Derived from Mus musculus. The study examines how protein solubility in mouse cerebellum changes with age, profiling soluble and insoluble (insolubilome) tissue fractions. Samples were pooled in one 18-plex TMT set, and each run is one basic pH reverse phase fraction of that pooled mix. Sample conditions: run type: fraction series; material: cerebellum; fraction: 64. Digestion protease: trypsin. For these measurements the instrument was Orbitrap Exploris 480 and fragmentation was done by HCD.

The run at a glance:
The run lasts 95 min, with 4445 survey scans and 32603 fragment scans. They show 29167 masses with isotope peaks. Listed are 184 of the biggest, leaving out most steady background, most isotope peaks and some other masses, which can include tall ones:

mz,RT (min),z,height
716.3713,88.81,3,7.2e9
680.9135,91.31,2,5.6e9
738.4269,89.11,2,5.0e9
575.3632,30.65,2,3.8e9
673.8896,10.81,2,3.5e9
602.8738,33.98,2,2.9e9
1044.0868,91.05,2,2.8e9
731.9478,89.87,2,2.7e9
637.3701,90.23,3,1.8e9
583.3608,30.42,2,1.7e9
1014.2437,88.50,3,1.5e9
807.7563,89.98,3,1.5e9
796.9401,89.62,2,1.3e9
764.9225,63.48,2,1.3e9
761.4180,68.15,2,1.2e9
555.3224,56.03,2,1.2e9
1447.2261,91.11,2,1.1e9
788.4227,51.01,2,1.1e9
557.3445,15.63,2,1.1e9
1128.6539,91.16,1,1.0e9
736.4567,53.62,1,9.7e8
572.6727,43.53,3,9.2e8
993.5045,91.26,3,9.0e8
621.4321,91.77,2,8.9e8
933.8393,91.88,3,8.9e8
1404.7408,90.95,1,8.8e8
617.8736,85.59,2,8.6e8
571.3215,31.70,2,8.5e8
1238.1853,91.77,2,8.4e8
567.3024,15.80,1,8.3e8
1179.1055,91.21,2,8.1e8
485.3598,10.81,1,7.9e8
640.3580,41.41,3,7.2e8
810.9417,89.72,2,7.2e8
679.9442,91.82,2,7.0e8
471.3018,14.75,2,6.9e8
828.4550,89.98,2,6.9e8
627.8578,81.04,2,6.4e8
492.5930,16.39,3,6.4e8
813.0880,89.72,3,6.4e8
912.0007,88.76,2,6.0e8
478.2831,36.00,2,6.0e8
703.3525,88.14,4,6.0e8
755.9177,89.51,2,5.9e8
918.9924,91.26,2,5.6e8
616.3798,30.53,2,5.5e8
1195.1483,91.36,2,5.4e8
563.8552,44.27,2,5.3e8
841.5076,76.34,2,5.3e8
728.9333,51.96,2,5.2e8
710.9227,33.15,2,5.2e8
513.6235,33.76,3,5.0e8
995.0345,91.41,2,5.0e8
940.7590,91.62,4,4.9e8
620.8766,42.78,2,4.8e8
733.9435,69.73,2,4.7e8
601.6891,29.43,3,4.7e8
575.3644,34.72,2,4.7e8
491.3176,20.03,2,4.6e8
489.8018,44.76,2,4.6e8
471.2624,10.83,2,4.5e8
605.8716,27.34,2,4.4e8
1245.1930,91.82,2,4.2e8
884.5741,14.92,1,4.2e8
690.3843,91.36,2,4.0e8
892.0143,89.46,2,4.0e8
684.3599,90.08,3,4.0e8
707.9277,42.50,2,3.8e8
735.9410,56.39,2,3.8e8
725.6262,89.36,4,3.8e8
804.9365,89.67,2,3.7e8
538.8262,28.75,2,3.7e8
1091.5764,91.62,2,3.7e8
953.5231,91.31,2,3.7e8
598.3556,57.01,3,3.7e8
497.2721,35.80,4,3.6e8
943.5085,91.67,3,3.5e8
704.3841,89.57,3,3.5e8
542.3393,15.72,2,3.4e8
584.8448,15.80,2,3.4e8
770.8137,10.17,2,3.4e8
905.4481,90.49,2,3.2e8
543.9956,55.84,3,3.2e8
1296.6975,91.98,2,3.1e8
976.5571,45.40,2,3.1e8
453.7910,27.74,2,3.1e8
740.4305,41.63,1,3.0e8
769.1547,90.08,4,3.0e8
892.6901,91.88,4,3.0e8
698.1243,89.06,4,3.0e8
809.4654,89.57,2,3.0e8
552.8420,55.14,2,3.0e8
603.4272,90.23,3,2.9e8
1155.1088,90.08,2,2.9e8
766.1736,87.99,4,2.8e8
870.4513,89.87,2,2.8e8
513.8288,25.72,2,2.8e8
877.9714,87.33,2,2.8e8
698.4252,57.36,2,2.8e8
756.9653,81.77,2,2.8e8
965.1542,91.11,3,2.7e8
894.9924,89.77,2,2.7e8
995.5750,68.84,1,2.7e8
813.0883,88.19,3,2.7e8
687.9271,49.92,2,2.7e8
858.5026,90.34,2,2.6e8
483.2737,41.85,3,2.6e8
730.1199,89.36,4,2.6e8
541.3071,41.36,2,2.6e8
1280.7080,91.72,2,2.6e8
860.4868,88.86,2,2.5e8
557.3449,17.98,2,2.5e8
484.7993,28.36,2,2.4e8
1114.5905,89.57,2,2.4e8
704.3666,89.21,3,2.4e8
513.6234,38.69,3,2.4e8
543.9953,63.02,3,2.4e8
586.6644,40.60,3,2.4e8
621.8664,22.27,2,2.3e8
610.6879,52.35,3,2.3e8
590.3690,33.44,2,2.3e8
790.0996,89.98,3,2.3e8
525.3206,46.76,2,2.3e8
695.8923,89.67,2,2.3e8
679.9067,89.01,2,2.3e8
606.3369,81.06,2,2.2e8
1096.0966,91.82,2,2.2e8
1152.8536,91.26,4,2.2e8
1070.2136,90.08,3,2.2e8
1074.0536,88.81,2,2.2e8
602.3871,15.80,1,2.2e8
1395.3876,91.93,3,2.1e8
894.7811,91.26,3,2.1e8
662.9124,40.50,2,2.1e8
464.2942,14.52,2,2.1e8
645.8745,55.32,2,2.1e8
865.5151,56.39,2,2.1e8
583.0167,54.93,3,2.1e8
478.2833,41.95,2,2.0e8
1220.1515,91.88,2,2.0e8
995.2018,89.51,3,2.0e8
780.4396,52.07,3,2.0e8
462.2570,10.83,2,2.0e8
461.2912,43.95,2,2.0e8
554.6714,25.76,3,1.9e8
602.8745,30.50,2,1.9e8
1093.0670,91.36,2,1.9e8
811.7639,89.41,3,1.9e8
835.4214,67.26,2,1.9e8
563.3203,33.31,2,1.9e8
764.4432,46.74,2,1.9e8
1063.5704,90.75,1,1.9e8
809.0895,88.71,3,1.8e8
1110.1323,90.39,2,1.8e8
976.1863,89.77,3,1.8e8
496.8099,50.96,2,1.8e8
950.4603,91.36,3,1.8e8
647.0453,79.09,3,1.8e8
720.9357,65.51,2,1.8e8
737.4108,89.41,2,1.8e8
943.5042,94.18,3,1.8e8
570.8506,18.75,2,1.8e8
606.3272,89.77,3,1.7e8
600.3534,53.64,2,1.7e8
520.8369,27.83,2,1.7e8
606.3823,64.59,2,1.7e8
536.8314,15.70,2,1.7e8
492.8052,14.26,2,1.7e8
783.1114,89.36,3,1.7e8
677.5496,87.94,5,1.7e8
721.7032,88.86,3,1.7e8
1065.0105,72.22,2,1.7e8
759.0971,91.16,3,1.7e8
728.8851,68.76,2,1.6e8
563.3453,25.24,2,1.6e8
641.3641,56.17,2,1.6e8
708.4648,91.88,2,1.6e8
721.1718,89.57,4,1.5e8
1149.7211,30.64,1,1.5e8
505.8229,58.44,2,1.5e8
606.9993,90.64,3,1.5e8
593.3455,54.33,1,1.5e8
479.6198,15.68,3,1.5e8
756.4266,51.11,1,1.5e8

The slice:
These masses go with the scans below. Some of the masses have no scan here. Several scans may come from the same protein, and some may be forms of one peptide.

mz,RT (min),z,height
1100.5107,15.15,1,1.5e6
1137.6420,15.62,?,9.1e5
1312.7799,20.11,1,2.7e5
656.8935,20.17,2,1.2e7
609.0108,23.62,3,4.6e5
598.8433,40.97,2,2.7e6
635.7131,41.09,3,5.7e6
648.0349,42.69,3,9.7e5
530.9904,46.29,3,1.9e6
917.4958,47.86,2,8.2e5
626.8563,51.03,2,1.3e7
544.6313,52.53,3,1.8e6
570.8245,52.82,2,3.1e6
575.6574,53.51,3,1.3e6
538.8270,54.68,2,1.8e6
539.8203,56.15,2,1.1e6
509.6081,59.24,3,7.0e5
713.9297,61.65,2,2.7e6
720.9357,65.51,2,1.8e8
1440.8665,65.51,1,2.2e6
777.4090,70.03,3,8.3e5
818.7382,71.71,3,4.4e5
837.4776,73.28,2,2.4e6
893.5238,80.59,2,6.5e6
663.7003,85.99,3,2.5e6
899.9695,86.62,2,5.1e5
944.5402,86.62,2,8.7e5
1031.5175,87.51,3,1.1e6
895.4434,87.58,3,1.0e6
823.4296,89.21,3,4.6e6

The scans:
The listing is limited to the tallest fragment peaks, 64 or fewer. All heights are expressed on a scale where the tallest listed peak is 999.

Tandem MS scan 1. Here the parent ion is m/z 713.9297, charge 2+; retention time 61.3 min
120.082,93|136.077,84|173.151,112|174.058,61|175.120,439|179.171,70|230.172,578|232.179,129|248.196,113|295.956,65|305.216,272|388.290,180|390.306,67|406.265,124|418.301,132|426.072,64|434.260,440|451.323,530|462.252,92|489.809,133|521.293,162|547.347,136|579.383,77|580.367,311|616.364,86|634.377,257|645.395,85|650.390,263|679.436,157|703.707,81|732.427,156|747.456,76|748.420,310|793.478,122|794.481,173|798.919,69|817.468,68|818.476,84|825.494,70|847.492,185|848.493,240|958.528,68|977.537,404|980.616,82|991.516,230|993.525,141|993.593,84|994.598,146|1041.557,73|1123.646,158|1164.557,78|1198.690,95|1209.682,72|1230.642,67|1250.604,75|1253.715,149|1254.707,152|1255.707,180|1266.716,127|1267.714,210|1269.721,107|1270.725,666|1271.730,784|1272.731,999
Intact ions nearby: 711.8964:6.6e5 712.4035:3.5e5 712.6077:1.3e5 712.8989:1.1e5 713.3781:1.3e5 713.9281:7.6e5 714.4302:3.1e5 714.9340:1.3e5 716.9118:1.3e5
Fragment ions: y1 at 451.323, y2 at 580.367, y3 at 679.436, y4 at 793.478, y6 at 993.593, b1 at 434.260, b2 at 521.293, b3 at 634.377, b4 at 748.420, b5 at 847.492, b3-H2O at 616.364, b6-H2O at 958.528, a1 at 406.265, intact tag at 305.216
Peptide call: [TMTpro]-ESLNVEK[TMTpro]
Certainty: 99%

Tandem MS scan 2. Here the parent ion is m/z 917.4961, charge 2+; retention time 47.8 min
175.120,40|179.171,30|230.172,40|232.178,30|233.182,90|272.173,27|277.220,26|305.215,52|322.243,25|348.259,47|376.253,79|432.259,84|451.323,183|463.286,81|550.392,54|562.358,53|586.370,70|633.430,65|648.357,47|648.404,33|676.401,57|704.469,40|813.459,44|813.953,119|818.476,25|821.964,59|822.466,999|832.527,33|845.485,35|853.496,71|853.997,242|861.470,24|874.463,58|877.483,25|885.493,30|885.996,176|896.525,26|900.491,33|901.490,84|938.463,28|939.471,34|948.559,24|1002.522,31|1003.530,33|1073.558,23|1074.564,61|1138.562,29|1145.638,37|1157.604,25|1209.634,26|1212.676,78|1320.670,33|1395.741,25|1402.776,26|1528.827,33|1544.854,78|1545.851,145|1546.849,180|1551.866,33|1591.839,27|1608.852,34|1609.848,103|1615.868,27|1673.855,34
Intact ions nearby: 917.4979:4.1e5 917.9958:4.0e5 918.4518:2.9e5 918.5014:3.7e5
Fragment ions: y1 at 451.323, y2 at 550.392, y5 at 896.525, b1 at 376.253, b2 at 463.286, b3 at 562.358, b4 at 676.401, b6 at 938.463, y3-CH4SO at 633.430, y4-CH4SO at 704.469, y5-CH4SO at 832.527, b6-CH4SO at 874.463, b7-CH4SO at 1002.522, b8-CH4SO at 1073.558, a1 at 348.259, a4 at 648.404, precursor-CH4SO++ at 885.493, intact tag at 305.215, b7-CH4SO M+1 at 1003.530
Peptide call: [TMTpro]-ASVNM[Oxidation]DQAM[Oxidation]VK[TMTpro]
Certainty: 90%

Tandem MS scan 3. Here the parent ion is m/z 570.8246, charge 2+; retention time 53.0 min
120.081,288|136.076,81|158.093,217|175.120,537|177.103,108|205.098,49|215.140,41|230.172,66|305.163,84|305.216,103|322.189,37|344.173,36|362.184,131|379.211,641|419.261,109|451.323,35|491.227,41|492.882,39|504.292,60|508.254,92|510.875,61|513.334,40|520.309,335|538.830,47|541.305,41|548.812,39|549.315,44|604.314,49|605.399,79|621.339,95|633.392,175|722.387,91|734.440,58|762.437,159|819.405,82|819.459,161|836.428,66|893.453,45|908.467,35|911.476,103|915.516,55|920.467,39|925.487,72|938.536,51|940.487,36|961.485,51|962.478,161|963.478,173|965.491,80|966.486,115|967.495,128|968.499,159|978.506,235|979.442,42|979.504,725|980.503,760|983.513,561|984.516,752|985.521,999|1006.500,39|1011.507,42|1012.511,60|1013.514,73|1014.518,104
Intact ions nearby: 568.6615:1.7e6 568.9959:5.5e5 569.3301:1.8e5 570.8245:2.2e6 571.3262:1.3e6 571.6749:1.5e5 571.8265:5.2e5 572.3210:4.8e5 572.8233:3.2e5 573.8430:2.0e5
Fragment ions: y1 at 175.120, y2 at 322.189, y3 at 379.211, y4 at 508.254, y5 at 621.339, y6 at 722.387, b1 at 419.261, b2 at 520.309, b3 at 633.392, b4 at 762.437, b5 at 819.459, y1-NH3 at 158.093, y2-NH3 at 305.163, y3-NH3 at 362.184, y4-NH3 at 491.227, y5-NH3 at 604.314, a3 at 605.399, a4 at 734.440, F immonium at 120.081, intact tag at 305.216
Peptide call: [TMTpro]-NTLEGFR
Certainty: 99%

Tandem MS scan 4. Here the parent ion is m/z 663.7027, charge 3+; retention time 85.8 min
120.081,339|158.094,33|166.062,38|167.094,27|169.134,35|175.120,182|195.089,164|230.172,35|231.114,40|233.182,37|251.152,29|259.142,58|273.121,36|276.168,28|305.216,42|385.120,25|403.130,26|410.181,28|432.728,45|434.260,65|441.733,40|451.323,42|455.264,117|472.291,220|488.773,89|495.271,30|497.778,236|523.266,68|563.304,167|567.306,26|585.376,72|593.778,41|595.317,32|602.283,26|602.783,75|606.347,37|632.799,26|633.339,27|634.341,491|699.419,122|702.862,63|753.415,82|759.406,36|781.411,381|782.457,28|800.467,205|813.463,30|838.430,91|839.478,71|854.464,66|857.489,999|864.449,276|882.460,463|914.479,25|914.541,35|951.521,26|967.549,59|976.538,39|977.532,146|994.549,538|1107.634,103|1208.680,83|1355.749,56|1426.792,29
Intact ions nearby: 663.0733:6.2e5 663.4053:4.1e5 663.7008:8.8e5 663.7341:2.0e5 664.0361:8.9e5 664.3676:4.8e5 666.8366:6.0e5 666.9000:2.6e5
Fragment ions: y1 at 175.120, y2 at 276.168, y4 at 472.291, y5 at 585.376, y6 at 699.419, y7 at 800.467, y8 at 857.489, y9 at 994.549, y9++ at 497.778, y10 at 1107.634, y11 at 1208.680, y12 at 1355.749, y13 at 1426.792, b1 at 434.260, b2 at 563.304, b3 at 634.341, b4 at 781.411, b5 at 882.460, b8++ at 595.317, b10++ at 702.862, b11++ at 759.406, y1-NH3 at 158.094, y2-NH3 at 259.142, y4-NH3 at 455.264, y7-H2O at 782.457, y8-H2O at 839.478, y9-H2O at 976.538, y9-H2O++ at 488.773, b5-H2O at 864.449, b6-H2O at 977.532, a3 at 606.347, a4 at 753.415, a5 at 854.464, internal-HG-CO at 167.094, internal-HG at 195.089, internal-IH at 251.152, internal-GTN at 273.121, internal-HGTN at 410.181, F immonium at 120.081, intact tag at 305.216
Peptide call: [TMTpro]-EEAFTIHGTNLPVTR
Certainty: 99%

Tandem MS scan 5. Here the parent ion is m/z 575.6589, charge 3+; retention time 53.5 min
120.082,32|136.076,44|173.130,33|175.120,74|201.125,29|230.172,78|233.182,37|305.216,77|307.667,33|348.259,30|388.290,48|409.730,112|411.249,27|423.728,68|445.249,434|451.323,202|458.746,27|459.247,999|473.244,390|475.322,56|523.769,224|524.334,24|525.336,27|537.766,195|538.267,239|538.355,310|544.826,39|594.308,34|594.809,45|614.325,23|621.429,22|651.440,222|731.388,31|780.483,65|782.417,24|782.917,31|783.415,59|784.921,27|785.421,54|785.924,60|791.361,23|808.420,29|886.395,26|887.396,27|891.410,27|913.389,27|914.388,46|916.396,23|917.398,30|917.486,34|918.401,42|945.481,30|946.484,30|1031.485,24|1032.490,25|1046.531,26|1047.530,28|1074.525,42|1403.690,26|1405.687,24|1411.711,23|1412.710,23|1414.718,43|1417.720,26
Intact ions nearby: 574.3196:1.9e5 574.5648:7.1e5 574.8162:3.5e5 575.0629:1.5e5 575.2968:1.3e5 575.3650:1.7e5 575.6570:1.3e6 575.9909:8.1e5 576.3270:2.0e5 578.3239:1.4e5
Fragment ions: y1 at 451.323, y2 at 538.355, y3 at 651.440, y4 at 780.483, y8++ at 544.826, b7 at 945.481, b8 at 1074.525, a7 at 917.486, a8 at 1046.531, intact tag at 305.216, b7 M+1 at 946.484, a8 M+1 at 1047.530
Peptide call: [TMTpro]-M[Oxidation]GQPGGPELSK[TMTpro]
Certainty: 99%

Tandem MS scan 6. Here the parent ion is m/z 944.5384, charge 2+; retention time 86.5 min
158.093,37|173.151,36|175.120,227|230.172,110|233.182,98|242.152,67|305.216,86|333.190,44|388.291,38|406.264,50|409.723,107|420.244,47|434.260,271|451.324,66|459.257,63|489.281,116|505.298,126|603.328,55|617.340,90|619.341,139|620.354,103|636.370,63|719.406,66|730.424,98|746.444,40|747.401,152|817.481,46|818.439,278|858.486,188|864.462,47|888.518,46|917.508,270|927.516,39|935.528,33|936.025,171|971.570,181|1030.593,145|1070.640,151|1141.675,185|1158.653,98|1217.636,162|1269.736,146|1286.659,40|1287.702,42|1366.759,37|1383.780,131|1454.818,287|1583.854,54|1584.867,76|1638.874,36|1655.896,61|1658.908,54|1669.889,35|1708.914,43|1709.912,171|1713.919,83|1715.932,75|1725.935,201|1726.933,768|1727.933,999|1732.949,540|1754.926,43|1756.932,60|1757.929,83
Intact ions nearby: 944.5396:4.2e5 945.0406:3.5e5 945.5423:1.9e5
Fragment ions: y1 at 175.120, y3 at 333.190, y5 at 489.281, y6 at 617.340, y7 at 730.424, y8 at 858.486, y9 at 971.570, y10 at 1070.640, y11 at 1141.675, y12 at 1269.736, y13 at 1383.780, y14 at 1454.818, b1 at 434.260, b2 at 505.298, b3 at 619.341, b4 at 747.401, b5 at 818.439, b6 at 917.508, b7 at 1030.593, b8 at 1158.653, y1-NH3 at 158.093, y13-NH3 at 1366.759, y14-NH3++ at 719.406, a1 at 406.264, precursor-H2O++ at 935.528, precursor-NH3++ at 936.025, internal-IQ at 242.152, intact tag at 305.216
Peptide call: [TMTpro]-EANQAVIQLQGVSAR
Certainty: 99%

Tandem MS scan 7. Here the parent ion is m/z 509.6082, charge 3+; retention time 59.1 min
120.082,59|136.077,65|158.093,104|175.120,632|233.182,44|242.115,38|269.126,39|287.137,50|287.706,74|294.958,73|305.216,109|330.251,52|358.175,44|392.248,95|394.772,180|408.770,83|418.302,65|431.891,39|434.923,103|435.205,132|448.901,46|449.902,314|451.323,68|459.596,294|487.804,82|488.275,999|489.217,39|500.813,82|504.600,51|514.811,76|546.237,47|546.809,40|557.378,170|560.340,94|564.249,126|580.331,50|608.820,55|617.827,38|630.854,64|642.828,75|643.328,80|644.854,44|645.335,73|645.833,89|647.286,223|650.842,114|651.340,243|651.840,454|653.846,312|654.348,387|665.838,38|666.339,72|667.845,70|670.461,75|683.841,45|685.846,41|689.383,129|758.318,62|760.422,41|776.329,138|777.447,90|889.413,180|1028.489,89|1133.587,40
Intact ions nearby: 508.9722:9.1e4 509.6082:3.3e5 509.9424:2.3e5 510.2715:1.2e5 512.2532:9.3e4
Fragment ions: y1 at 175.120, y3 at 435.205, y4 at 564.249, b1 at 418.302, b2++ at 287.706, b4++ at 408.770, b6++ at 546.809, y1-NH3 at 158.093, y2-NH3 at 287.137, y4-H2O at 546.237, y5-CH4SO at 647.286, y6-CH4SO at 776.329, y7-CH4SO at 889.413, b2-NH3 at 557.378, b3-NH3 at 670.461, b8-H2O++ at 667.845, precursor-CH4SO+++ at 488.275, intact tag at 305.216
Peptide call: [TMTpro]-LRLEM[Oxidation]EMER
Certainty: 99%

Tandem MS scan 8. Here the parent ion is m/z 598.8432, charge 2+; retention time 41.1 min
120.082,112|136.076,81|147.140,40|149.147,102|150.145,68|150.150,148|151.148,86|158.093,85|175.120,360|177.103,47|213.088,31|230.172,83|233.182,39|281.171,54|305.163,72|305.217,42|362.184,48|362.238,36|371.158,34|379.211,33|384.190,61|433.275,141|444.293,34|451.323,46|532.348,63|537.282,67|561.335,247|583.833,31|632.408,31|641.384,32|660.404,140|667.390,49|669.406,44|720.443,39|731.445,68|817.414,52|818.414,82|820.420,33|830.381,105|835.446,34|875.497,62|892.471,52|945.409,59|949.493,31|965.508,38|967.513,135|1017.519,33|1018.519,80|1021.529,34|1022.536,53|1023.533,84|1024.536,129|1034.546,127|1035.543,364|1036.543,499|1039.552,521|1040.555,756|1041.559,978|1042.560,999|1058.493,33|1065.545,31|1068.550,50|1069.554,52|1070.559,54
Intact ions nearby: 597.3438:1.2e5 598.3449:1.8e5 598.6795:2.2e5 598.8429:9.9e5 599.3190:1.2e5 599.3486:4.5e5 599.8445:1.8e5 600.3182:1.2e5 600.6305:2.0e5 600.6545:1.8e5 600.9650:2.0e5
Fragment ions: y1 at 175.120, y3 at 379.211, y5 at 537.282, y8 at 835.446, b1 at 362.238, b2 at 433.275, b3 at 561.335, b4 at 660.404, b5 at 731.445, b7 at 875.497, y1-NH3 at 158.093, y2-NH3 at 305.163, y3-NH3 at 362.184, y8-NH3 at 818.414, a4 at 632.408, F immonium at 120.082, intact tag at 305.217
Peptide call: [TMTpro]-GAQVASGFR
Certainty: 99%

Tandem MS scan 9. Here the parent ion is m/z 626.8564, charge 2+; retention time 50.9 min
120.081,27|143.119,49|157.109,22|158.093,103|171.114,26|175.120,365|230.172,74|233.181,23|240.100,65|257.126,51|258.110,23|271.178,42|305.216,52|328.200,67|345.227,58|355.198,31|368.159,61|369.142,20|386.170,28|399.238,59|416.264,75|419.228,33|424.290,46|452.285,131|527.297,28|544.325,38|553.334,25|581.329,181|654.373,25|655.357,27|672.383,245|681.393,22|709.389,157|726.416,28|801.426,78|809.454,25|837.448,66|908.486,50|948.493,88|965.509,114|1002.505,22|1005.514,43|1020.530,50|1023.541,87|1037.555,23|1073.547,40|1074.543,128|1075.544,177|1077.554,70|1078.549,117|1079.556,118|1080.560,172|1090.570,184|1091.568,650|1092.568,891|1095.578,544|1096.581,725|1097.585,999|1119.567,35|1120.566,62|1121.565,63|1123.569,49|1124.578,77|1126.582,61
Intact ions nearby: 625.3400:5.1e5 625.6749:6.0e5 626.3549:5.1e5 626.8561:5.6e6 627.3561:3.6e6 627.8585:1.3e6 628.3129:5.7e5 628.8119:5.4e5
Fragment ions: y1 at 175.120, y3 at 345.227, y4 at 416.264, y5 at 544.325, y6 at 672.383, y7 at 801.426, b1 at 452.285, b2 at 581.329, b3 at 709.389, b4 at 837.448, b5 at 908.486, b6 at 965.509, y1-H2O at 157.109, y1-NH3 at 158.093, y2-NH3 at 271.178, y3-NH3 at 328.200, y4-NH3 at 399.238, y5-NH3 at 527.297, y6-NH3 at 655.357, a1 at 424.290, a2 at 553.334, a3 at 681.393, a4 at 809.454, internal-QAG at 257.126, internal-EQQ-H2O at 368.159, internal-EQQ at 386.170, F immonium at 120.081, intact tag at 305.216
Peptide call: [TMTpro]-FEQQAGLR
Certainty: 99%

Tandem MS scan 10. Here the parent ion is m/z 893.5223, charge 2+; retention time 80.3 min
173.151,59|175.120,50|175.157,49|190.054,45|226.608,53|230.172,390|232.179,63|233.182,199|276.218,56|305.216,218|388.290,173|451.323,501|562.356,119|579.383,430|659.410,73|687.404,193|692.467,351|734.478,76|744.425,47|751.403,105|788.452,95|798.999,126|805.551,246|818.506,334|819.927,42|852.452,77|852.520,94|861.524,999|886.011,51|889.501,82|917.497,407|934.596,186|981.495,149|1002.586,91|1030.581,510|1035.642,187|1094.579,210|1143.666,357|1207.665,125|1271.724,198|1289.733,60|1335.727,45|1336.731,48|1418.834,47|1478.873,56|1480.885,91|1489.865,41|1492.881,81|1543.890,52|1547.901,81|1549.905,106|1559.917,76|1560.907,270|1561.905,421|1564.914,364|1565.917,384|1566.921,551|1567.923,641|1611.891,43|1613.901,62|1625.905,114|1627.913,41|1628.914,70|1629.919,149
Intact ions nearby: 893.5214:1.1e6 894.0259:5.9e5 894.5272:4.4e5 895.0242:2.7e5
Fragment ions: y1 at 451.323, y2 at 579.383, y3 at 692.467, y4 at 805.551, y5 at 934.596, y6 at 1035.642, y7++ at 734.478, y8++ at 798.999, b1 at 190.054, b3 at 751.403, b4 at 852.452, b5 at 981.495, b6 at 1094.579, b7 at 1207.665, b8 at 1335.727, y2-NH3 at 562.356, b3-CH4SO at 687.404, b4-CH4SO at 788.452, b5-CH4SO at 917.497, b6-CH4SO at 1030.581, b7-CH4SO at 1143.666, b8-CH4SO at 1271.724, precursor-CH4SO++ at 861.524, intact tag at 305.216, b8 M+1 at 1336.731
Peptide call: [Acetyl]-M[Oxidation]EK[TMTpro]TELIQK[TMTpro]
Certainty: 99%

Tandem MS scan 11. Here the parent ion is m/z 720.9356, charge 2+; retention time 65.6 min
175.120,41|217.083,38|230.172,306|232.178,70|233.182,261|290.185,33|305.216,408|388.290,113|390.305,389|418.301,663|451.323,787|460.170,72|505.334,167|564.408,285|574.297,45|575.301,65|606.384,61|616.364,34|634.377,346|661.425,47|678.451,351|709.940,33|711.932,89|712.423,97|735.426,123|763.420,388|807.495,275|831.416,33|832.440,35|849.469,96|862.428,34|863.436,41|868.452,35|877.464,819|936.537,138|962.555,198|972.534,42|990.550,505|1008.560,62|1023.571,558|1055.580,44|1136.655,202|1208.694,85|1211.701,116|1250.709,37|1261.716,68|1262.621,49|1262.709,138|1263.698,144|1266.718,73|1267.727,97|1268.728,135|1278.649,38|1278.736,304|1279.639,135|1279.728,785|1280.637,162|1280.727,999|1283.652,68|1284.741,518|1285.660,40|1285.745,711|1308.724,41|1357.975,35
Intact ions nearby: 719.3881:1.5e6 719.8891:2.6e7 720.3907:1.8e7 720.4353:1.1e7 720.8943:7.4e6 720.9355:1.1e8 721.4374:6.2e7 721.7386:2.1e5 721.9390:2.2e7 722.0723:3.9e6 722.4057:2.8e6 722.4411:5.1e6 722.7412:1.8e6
Fragment ions: y1 at 451.323, y2 at 564.408, y3 at 678.451, y4 at 807.495, y5 at 936.537, y6 at 1023.571, b1 at 418.301, b2 at 505.334, b3 at 634.377, b4 at 763.420, b5 at 877.464, b6 at 990.550, y3-NH3 at 661.425, b3-H2O at 616.364, b6-H2O at 972.534, a1 at 390.305, a3 at 606.384, a4 at 735.426, a5 at 849.469, a6 at 962.555, precursor-H2O++ at 711.932, precursor-NH3++ at 712.423, internal-SE at 217.083, internal-SEEN at 460.170, intact tag at 305.216
Peptide call: [TMTpro]-ISEENIK[TMTpro]
Certainty: 85%
Runners-up: [TMTpro]-LSEENIK[TMTpro] - 15%
These differ only by I and L, which have the same mass.

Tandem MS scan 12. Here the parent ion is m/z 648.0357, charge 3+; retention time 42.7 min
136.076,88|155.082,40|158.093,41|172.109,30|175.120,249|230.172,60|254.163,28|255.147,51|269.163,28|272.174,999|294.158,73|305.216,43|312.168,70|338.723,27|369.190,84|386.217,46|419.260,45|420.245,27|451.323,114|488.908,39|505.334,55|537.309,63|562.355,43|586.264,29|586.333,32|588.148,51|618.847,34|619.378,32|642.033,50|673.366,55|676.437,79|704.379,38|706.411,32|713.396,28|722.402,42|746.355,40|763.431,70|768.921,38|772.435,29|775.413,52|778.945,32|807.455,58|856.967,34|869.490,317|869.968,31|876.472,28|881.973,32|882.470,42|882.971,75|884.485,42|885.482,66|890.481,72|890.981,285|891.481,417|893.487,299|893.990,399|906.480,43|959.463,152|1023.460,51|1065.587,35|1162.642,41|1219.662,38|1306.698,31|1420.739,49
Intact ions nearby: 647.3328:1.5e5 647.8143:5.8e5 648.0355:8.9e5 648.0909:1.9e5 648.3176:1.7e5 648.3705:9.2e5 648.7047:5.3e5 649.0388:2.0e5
Fragment ions: y1 at 175.120, y4 at 386.217, y6 at 586.333, y7 at 673.366, y8 at 772.435, y9 at 869.490, y13++ at 618.847, y16++ at 768.921, b2 at 505.334, b3 at 619.378, b4 at 706.411, b5 at 763.431, b8++ at 537.309, b12++ at 722.402, b13++ at 778.945, b14++ at 807.455, b16++ at 884.485, y1-NH3 at 158.093, y3-NH3 at 312.168, y4-NH3 at 369.190, y11-NH3 at 1065.587, y12-NH3 at 1162.642, y13-NH3 at 1219.662, y14-NH3 at 1306.698, y15-NH3 at 1420.739, b12-H2O++ at 713.396, precursor-H2O+++ at 642.033, intact tag at 305.216
Peptide call: [TMTpro]-TVNSGPGRPVSSLGPGR
Certainty: 95%

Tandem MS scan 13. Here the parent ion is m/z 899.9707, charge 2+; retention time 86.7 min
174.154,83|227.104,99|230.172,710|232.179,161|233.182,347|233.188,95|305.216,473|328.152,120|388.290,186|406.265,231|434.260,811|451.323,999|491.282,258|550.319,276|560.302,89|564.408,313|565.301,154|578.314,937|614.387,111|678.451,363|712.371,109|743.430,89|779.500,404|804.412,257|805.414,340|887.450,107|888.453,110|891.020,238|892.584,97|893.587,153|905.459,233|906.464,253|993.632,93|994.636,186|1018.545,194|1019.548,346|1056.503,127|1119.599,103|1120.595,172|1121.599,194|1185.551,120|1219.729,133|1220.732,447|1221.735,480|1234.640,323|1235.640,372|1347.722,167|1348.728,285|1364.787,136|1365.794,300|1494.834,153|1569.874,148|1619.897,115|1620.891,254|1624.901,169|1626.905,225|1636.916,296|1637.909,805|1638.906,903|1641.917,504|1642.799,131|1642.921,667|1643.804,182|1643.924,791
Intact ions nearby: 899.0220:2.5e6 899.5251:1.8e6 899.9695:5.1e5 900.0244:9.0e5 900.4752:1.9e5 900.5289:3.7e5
Fragment ions: y1 at 451.323, y2 at 614.387, y3 at 743.430, y7 at 1234.640, b1 at 434.260, b2 at 565.301, b3 at 712.371, b6 at 1056.503, b7 at 1185.551, a1 at 406.265, intact tag at 305.216, y7 M+1 at 1235.640
Peptide call: [TMTpro]-EMFTQDEYK[TMTpro]
Certainty: 99%
Likely co-fragmented peptide: [TMTpro]-EGSPETLTNLK[TMTpro] [z=2] - b2 at 491.282, y2 at 564.408, b3 at 578.314, y3 at 678.451, y4 at 779.500, b5 at 804.412, y5 at 892.584, b6 at 905.459, y6 at 993.632, b7 at 1018.545, b8 at 1119.599, y8 at 1219.729

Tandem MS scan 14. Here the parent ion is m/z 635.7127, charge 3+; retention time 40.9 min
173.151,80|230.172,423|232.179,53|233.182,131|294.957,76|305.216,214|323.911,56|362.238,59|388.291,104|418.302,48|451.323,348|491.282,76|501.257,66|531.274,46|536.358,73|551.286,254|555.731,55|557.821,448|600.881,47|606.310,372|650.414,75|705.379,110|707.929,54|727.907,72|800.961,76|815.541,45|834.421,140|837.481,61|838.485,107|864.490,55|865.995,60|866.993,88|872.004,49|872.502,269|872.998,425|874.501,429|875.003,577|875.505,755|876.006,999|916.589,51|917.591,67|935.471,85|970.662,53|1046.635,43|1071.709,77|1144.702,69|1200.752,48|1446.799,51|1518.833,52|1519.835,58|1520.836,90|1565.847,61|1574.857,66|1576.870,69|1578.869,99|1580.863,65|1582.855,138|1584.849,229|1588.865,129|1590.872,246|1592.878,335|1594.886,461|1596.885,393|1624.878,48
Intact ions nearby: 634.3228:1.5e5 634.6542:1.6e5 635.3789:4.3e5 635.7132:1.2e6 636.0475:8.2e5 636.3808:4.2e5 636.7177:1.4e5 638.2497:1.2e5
Fragment ions: y1 at 451.323, y3 at 970.662, y4 at 1071.709, y4++ at 536.358, y5 at 1200.752, y5++ at 600.881, y6++ at 650.414, y7++ at 707.929, b1 at 362.238, b2 at 491.282, b3 at 606.310, b4 at 705.379, b5 at 834.421, b6 at 935.471, b8++ at 727.907, intact tag at 305.216
Peptide call: [TMTpro]-GEDVETSK[TMTpro]K[TMTpro]
Certainty: 99%

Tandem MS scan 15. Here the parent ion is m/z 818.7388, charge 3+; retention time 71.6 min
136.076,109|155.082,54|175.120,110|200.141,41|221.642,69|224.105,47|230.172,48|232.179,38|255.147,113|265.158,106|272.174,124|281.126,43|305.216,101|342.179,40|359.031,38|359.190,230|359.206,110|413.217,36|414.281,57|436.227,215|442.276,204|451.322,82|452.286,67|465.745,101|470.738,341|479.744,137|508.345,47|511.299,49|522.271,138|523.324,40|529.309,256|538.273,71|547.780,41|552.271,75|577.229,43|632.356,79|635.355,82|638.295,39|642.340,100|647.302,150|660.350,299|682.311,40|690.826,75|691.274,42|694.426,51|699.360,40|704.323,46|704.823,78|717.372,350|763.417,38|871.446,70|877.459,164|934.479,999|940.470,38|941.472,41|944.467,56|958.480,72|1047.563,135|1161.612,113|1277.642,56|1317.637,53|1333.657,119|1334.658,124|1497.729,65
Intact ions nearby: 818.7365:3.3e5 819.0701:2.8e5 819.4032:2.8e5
Fragment ions: y1 at 175.120, y2 at 272.174, y3 at 359.206, y4 at 522.271, y5 at 635.355, y6 at 763.417, y8 at 877.459, y9 at 934.479, y10 at 1047.563, y11 at 1161.612, y13 at 1333.657, b1 at 442.276, b1++ at 221.642, b2 at 529.309, b2++ at 265.158, b3 at 660.350, b4 at 717.372, b4++ at 359.190, b6 at 871.446, b6++ at 436.227, b7 at 958.480, b7++ at 479.744, b10++ at 647.302, b11++ at 704.323, y2-NH3 at 255.147, y3-NH3 at 342.179, b2-H2O at 511.299, b3-H2O at 642.340, b4-H2O at 699.360, b7-H2O at 940.470, b7-H2O++ at 470.738, b8-H2O++ at 552.271, b10-H2O++ at 638.295, a1 at 414.281, a3 at 632.356, internal-GP at 155.082, internal-PGSYGD at 577.229, Y immonium at 136.076, intact tag at 305.216, b7-H2O M+1 at 941.472, y13 M+1 at 1334.658
Peptide call: [TMTpro]-HSMGPGSYGDNIGGGQIYSPR
Certainty: 99%

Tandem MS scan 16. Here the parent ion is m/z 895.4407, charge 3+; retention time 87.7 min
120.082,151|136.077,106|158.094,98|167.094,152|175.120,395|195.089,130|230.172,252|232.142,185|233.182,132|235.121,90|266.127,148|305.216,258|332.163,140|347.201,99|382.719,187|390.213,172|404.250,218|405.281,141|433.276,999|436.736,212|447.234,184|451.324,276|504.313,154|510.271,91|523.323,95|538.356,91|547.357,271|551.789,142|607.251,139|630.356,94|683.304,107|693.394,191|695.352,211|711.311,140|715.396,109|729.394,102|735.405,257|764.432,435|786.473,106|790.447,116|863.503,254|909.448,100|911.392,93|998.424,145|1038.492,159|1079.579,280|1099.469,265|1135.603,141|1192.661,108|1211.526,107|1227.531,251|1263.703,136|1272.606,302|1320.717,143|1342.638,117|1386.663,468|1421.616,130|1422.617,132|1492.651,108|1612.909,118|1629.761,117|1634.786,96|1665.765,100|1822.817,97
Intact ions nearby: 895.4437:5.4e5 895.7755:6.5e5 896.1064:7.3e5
Fragment ions: y1 at 175.120, y6 at 695.352, y8 at 909.448, y9 at 1038.492, y11 at 1272.606, y14 at 1665.765, b2 at 523.323, b4 at 735.405, b5++ at 436.736, b6++ at 510.271, y1-NH3 at 158.094, b7-H2O++ at 551.789, F immonium at 120.082, Y immonium at 136.077, intact tag at 305.216
Peptide call: [TMTpro]-AFPDHFTYEPHEVDATQGYR
Certainty: 90%

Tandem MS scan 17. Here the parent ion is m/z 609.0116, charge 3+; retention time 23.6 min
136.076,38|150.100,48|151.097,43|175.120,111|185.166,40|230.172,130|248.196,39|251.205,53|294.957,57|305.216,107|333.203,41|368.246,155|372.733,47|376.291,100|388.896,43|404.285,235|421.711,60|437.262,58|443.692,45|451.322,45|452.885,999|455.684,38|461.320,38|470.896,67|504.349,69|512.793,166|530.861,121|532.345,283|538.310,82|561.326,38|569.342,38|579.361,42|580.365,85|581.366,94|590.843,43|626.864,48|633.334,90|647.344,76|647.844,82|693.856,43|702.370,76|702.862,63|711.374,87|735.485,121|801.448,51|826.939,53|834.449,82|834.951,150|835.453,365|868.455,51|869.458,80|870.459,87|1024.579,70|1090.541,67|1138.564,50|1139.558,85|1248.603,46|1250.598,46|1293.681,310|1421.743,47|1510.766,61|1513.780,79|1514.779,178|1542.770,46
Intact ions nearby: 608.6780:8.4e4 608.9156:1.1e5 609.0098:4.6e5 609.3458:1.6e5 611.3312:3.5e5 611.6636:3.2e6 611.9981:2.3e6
Fragment ions: y1 at 175.120, y4 at 735.485, y4++ at 368.246, y7 at 1024.579, y7++ at 512.793, y10 at 1293.681, y10++ at 647.344, y11 at 1421.743, y11++ at 711.374, b1 at 404.285, b2 at 532.345, b5 at 801.448, b8 at 1090.541, y11-H2O++ at 702.370, y11-NH3++ at 702.862, a1 at 376.291, a2 at 504.349, intact tag at 305.216, y10++ M+1 at 647.844
Peptide call: [TMTpro]-VQPGDSSDGK[TMTpro]AR
Certainty: 90%

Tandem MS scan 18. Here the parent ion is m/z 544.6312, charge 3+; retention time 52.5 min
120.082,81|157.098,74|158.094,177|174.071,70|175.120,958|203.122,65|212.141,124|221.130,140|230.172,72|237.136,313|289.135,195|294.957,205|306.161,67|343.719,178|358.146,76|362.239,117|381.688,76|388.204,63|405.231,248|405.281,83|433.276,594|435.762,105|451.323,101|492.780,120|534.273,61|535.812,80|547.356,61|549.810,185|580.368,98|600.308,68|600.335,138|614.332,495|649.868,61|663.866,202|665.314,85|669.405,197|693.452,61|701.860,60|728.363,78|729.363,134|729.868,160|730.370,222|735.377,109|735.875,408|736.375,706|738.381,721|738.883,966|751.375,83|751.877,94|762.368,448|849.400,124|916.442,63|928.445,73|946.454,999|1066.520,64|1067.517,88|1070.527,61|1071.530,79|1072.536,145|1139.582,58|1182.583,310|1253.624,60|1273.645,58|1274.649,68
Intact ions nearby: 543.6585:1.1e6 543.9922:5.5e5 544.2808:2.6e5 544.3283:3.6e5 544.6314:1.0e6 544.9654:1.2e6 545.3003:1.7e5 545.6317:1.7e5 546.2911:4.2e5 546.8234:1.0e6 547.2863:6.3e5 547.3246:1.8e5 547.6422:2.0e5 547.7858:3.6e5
Fragment ions: y1 at 175.120, y2 at 306.161, y3 at 405.231, y4 at 534.273, y5 at 665.314, y6 at 762.368, y6++ at 381.688, y7 at 849.400, y8 at 946.454, y10++ at 600.308, b1 at 362.239, b2 at 433.276, b4++ at 343.719, b6++ at 435.762, b8++ at 549.810, b9++ at 614.332, b10++ at 663.866, y1-NH3 at 158.094, y2-NH3 at 289.135, y3-NH3 at 388.204, y8-H2O at 928.445, y10-NH3 at 1182.583, y11-NH3 at 1253.624, b4-NH3 at 669.405, a2 at 405.281, internal-PME at 358.146
Peptide call: [TMTpro]-GAPRPSPMEVMR
Certainty: 99%

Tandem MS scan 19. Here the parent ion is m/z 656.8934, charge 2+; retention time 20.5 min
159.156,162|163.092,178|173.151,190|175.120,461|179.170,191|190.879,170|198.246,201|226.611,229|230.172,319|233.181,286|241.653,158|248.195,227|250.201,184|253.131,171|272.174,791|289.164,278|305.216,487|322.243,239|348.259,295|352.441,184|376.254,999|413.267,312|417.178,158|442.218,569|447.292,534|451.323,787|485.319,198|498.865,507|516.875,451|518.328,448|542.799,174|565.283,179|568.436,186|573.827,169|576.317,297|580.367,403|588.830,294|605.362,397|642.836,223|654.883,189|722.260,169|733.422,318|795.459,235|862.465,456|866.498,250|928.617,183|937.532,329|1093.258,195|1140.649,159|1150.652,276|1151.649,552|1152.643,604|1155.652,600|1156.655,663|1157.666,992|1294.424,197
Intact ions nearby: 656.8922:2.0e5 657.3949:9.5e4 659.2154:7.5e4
Fragment ions: y1 at 451.323, y2 at 580.367, y4 at 795.459, y5 at 866.498, y6 at 937.532, b1 at 376.254, b2 at 447.292, b3 at 518.328, b4 at 605.362, b5 at 733.422, b6 at 862.465, a1 at 348.259, intact tag at 305.216
Peptide call: [TMTpro]-AAASQEK[TMTpro]
Certainty: 99%

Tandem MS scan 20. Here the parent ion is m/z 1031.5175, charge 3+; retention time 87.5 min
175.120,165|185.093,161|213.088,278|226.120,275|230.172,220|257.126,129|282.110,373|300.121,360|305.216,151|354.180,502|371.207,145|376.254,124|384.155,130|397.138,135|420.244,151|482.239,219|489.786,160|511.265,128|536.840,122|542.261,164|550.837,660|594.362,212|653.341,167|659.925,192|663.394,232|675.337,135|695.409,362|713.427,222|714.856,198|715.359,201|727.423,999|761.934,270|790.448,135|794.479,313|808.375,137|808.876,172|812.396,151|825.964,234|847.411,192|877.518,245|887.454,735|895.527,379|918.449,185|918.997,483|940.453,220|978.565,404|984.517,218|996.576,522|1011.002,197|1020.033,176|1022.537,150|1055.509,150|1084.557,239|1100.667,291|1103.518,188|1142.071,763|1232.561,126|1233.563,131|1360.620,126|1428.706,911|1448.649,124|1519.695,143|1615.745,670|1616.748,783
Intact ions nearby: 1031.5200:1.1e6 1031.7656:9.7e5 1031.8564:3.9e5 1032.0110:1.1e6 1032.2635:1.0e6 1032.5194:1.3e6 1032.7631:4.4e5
Fragment ions: y1 at 175.120, y5 at 675.337, y6 at 812.396, y8 at 940.453, y9 at 1103.518, y10 at 1232.561, y11 at 1360.620, y14 at 1615.745, y14++ at 808.375, b1 at 376.254, b3 at 594.362, b4 at 695.409, b5 at 794.479, b6 at 895.527, b7 at 996.576, b6-H2O at 877.518, b7-H2O at 978.565, internal-PQQ at 354.180, internal-PQQQ at 482.239, intact tag at 305.216, y14++ M+1 at 808.876, y10 M+1 at 1233.563, y14 M+1 at 1616.748
Peptide call: [TMTpro]-AAFTVTTPQQQPASQEYGAHLEEER
Certainty: 99%

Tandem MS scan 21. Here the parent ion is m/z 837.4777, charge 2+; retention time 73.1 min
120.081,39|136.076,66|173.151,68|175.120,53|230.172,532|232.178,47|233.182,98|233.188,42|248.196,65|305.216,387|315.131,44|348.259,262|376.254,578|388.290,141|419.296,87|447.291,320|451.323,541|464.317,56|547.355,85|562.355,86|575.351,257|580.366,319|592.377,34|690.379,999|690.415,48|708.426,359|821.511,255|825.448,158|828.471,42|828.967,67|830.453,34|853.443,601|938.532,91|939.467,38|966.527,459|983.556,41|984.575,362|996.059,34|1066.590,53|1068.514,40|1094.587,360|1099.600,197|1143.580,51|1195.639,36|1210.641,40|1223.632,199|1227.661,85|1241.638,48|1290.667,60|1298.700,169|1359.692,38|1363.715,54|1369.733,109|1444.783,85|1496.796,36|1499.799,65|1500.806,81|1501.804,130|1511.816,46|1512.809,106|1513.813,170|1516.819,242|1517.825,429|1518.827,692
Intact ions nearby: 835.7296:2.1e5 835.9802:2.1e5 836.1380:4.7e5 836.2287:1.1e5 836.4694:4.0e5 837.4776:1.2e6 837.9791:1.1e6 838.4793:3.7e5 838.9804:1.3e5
Fragment ions: y1 at 451.323, y2 at 580.366, y3 at 708.426, y4 at 821.511, y5 at 984.575, y6 at 1099.600, y7 at 1227.661, y8 at 1298.700, b1 at 376.254, b2 at 447.291, b3 at 575.351, b4 at 690.379, b5 at 853.443, b6 at 966.527, b7 at 1094.587, b8 at 1223.632, y2-H2O at 562.355, y3-H2O at 690.415, y7-NH3 at 1210.641, a1 at 348.259, a2 at 419.296, a3 at 547.355, a5 at 825.448, a6 at 938.532, a7 at 1066.590, a8 at 1195.639, precursor-H2O++ at 828.471, precursor-NH3++ at 828.967, internal-AQD at 315.131, Y immonium at 136.076, intact tag at 305.216
Peptide call: [TMTpro]-AAQDYLQEK[TMTpro]
Certainty: 99%

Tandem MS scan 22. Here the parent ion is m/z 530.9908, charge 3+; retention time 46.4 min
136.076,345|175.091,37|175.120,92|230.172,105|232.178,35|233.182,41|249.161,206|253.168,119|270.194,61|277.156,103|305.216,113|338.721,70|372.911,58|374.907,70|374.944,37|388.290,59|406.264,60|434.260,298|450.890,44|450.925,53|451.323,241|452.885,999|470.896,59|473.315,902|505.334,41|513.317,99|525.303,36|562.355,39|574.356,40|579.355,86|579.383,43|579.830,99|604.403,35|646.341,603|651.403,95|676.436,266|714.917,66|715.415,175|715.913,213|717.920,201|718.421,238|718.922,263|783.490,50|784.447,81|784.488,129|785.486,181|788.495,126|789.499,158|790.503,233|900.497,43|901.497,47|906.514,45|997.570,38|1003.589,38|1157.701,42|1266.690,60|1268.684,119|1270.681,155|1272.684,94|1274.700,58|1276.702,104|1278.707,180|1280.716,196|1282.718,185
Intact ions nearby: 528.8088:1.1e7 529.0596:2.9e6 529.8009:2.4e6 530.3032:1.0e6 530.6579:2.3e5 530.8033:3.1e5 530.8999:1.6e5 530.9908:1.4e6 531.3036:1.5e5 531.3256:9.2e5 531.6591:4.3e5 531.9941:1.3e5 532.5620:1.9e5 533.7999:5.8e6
Fragment ions: y1 at 451.323, y2 at 579.383, y3 at 676.436, y3++ at 338.721, y5++ at 473.315, y7 at 1157.701, y7++ at 579.355, b1 at 434.260, b3 at 646.341, y2-NH3 at 562.355, a1 at 406.264, intact tag at 305.216
Peptide call: [TMTpro]-EPDIRPQK[TMTpro]
Certainty: 98%

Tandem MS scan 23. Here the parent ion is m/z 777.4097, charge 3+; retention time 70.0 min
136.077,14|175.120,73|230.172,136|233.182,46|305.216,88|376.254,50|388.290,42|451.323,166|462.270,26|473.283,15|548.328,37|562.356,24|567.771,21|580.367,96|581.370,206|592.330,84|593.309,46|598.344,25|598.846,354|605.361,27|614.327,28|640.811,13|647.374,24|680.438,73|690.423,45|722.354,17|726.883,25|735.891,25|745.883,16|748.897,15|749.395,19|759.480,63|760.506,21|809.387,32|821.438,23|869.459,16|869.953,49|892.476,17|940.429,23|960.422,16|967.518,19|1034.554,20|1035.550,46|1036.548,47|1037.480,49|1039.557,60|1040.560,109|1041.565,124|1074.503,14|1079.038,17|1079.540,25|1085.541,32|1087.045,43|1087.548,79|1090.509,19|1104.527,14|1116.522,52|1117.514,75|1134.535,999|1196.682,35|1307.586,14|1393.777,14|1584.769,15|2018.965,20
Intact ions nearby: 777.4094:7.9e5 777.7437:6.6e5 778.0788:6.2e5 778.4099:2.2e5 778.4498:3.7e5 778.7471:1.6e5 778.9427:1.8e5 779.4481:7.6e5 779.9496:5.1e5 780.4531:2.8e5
Fragment ions: y1 at 175.120, y4 at 462.270, y5 at 593.309, y6 at 722.354, y7 at 809.387, y8 at 940.429, y9 at 1037.480, y10 at 1134.535, y10++ at 567.771, y13++ at 869.953, b1 at 376.254, b3 at 592.330, b6 at 1196.682, b6++ at 598.846, b7++ at 647.374, b11++ at 869.459, y10-H2O at 1116.522, y10-NH3 at 1117.514, internal-DK[TMTpro]G at 605.361, intact tag at 305.216
Peptide call: [TMTpro]-ATDK[TMTpro]GDPPMSEMTSVR
Certainty: 99%

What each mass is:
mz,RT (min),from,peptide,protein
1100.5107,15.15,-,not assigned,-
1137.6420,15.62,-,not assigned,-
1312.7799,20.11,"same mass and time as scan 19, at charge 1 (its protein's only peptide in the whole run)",[TMTpro]-AAASQEK[TMTpro],Stk39 (rests on one peptide)
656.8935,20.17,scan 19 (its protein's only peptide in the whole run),[TMTpro]-AAASQEK[TMTpro],Stk39 (rests on one peptide)
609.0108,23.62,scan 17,[TMTpro]-VQPGDSSDGK[TMTpro]AR,Bod1l
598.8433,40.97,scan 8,[TMTpro]-GAQVASGFR,Fat1
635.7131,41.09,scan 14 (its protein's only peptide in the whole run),[TMTpro]-GEDVETSK[TMTpro]K[TMTpro],Edf1 (rests on one peptide)
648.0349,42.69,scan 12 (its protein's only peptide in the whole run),[TMTpro]-TVNSGPGRPVSSLGPGR,Spty2d1 (rests on one peptide)
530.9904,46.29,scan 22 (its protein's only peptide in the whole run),[TMTpro]-EPDIRPQK[TMTpro],Brox (rests on one peptide)
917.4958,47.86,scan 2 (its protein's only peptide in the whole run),[TMTpro]-ASVNM[Oxidation]DQAM[Oxidation]VK[TMTpro],Dlgap1 (rests on one peptide)
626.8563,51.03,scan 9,[TMTpro]-FEQQAGLR,P33monox
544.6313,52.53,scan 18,[TMTpro]-GAPRPSPMEVMR,P33monox
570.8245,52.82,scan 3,[TMTpro]-NTLEGFR,Mical2 (or a close relative)
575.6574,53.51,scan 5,[TMTpro]-M[Oxidation]GQPGGPELSK[TMTpro],Mical2
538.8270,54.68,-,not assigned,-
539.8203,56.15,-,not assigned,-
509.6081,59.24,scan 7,[TMTpro]-LRLEM[Oxidation]EMER,Myo18a
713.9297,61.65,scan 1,[TMTpro]-ESLNVEK[TMTpro],Bod1l
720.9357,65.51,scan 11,[TMTpro]-ISEENIK[TMTpro],Ap2m1
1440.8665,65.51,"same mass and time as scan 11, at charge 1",[TMTpro]-ISEENIK[TMTpro],Ap2m1
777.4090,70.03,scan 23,[TMTpro]-ATDK[TMTpro]GDPPMSEMTSVR,Fat1
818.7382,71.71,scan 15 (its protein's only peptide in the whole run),[TMTpro]-HSMGPGSYGDNIGGGQIYSPR,Pbx2 (rests on one peptide)
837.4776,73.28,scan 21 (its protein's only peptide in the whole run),[TMTpro]-AAQDYLQEK[TMTpro],Heatr5b (rests on one peptide)
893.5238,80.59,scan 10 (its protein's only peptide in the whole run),[Acetyl]-M[Oxidation]EK[TMTpro]TELIQK[TMTpro],Ywhaq (rests on one peptide)
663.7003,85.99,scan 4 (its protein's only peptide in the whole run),[TMTpro]-EEAFTIHGTNLPVTR,Lama2 (rests on one peptide)
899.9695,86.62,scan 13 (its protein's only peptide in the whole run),[TMTpro]-EMFTQDEYK[TMTpro],UPF0489 protein C5orf22 homolog (Q8BGC1) (rests on one peptide)
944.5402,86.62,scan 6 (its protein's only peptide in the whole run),[TMTpro]-EANQAVIQLQGVSAR,Klhl26 (rests on one peptide)
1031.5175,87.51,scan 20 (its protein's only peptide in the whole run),[TMTpro]-AAFTVTTPQQQPASQEYGAHLEEER,Cobl (rests on one peptide)
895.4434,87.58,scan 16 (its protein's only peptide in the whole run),[TMTpro]-AFPDHFTYEPHEVDATQGYR,Gys1 (rests on one peptide)
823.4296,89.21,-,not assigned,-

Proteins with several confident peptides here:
- Scans 1 and 17: 2 peptides of Biorientation of chromosomes in cell division protein 1-like 1 (Bod1l, E9Q6J5). These scans cover residues 451-462 and 2649-2655 of its 3032 residues.
- Scans 3 and 5: 2 peptides of [F-actin]-monooxygenase MICAL2 (Mical2, Q8BML1). These scans cover residues 227-233 and 1412-1422 of its 1951 residues. 1 of the peptides could also come from a close relative.
- Scans 8 and 23: 2 peptides of FAT atypical cadherin 1 (Fat1, A0A1L1SQU7). These scans cover residues 1664-1679 and 3991-3999 of its 4645 residues.
- Scans 9 and 18: 2 peptides of Putative monooxygenase p33MONOX (P33monox, Q9DBN4). These scans cover residues 121-128 and 244-255 of its 303 residues.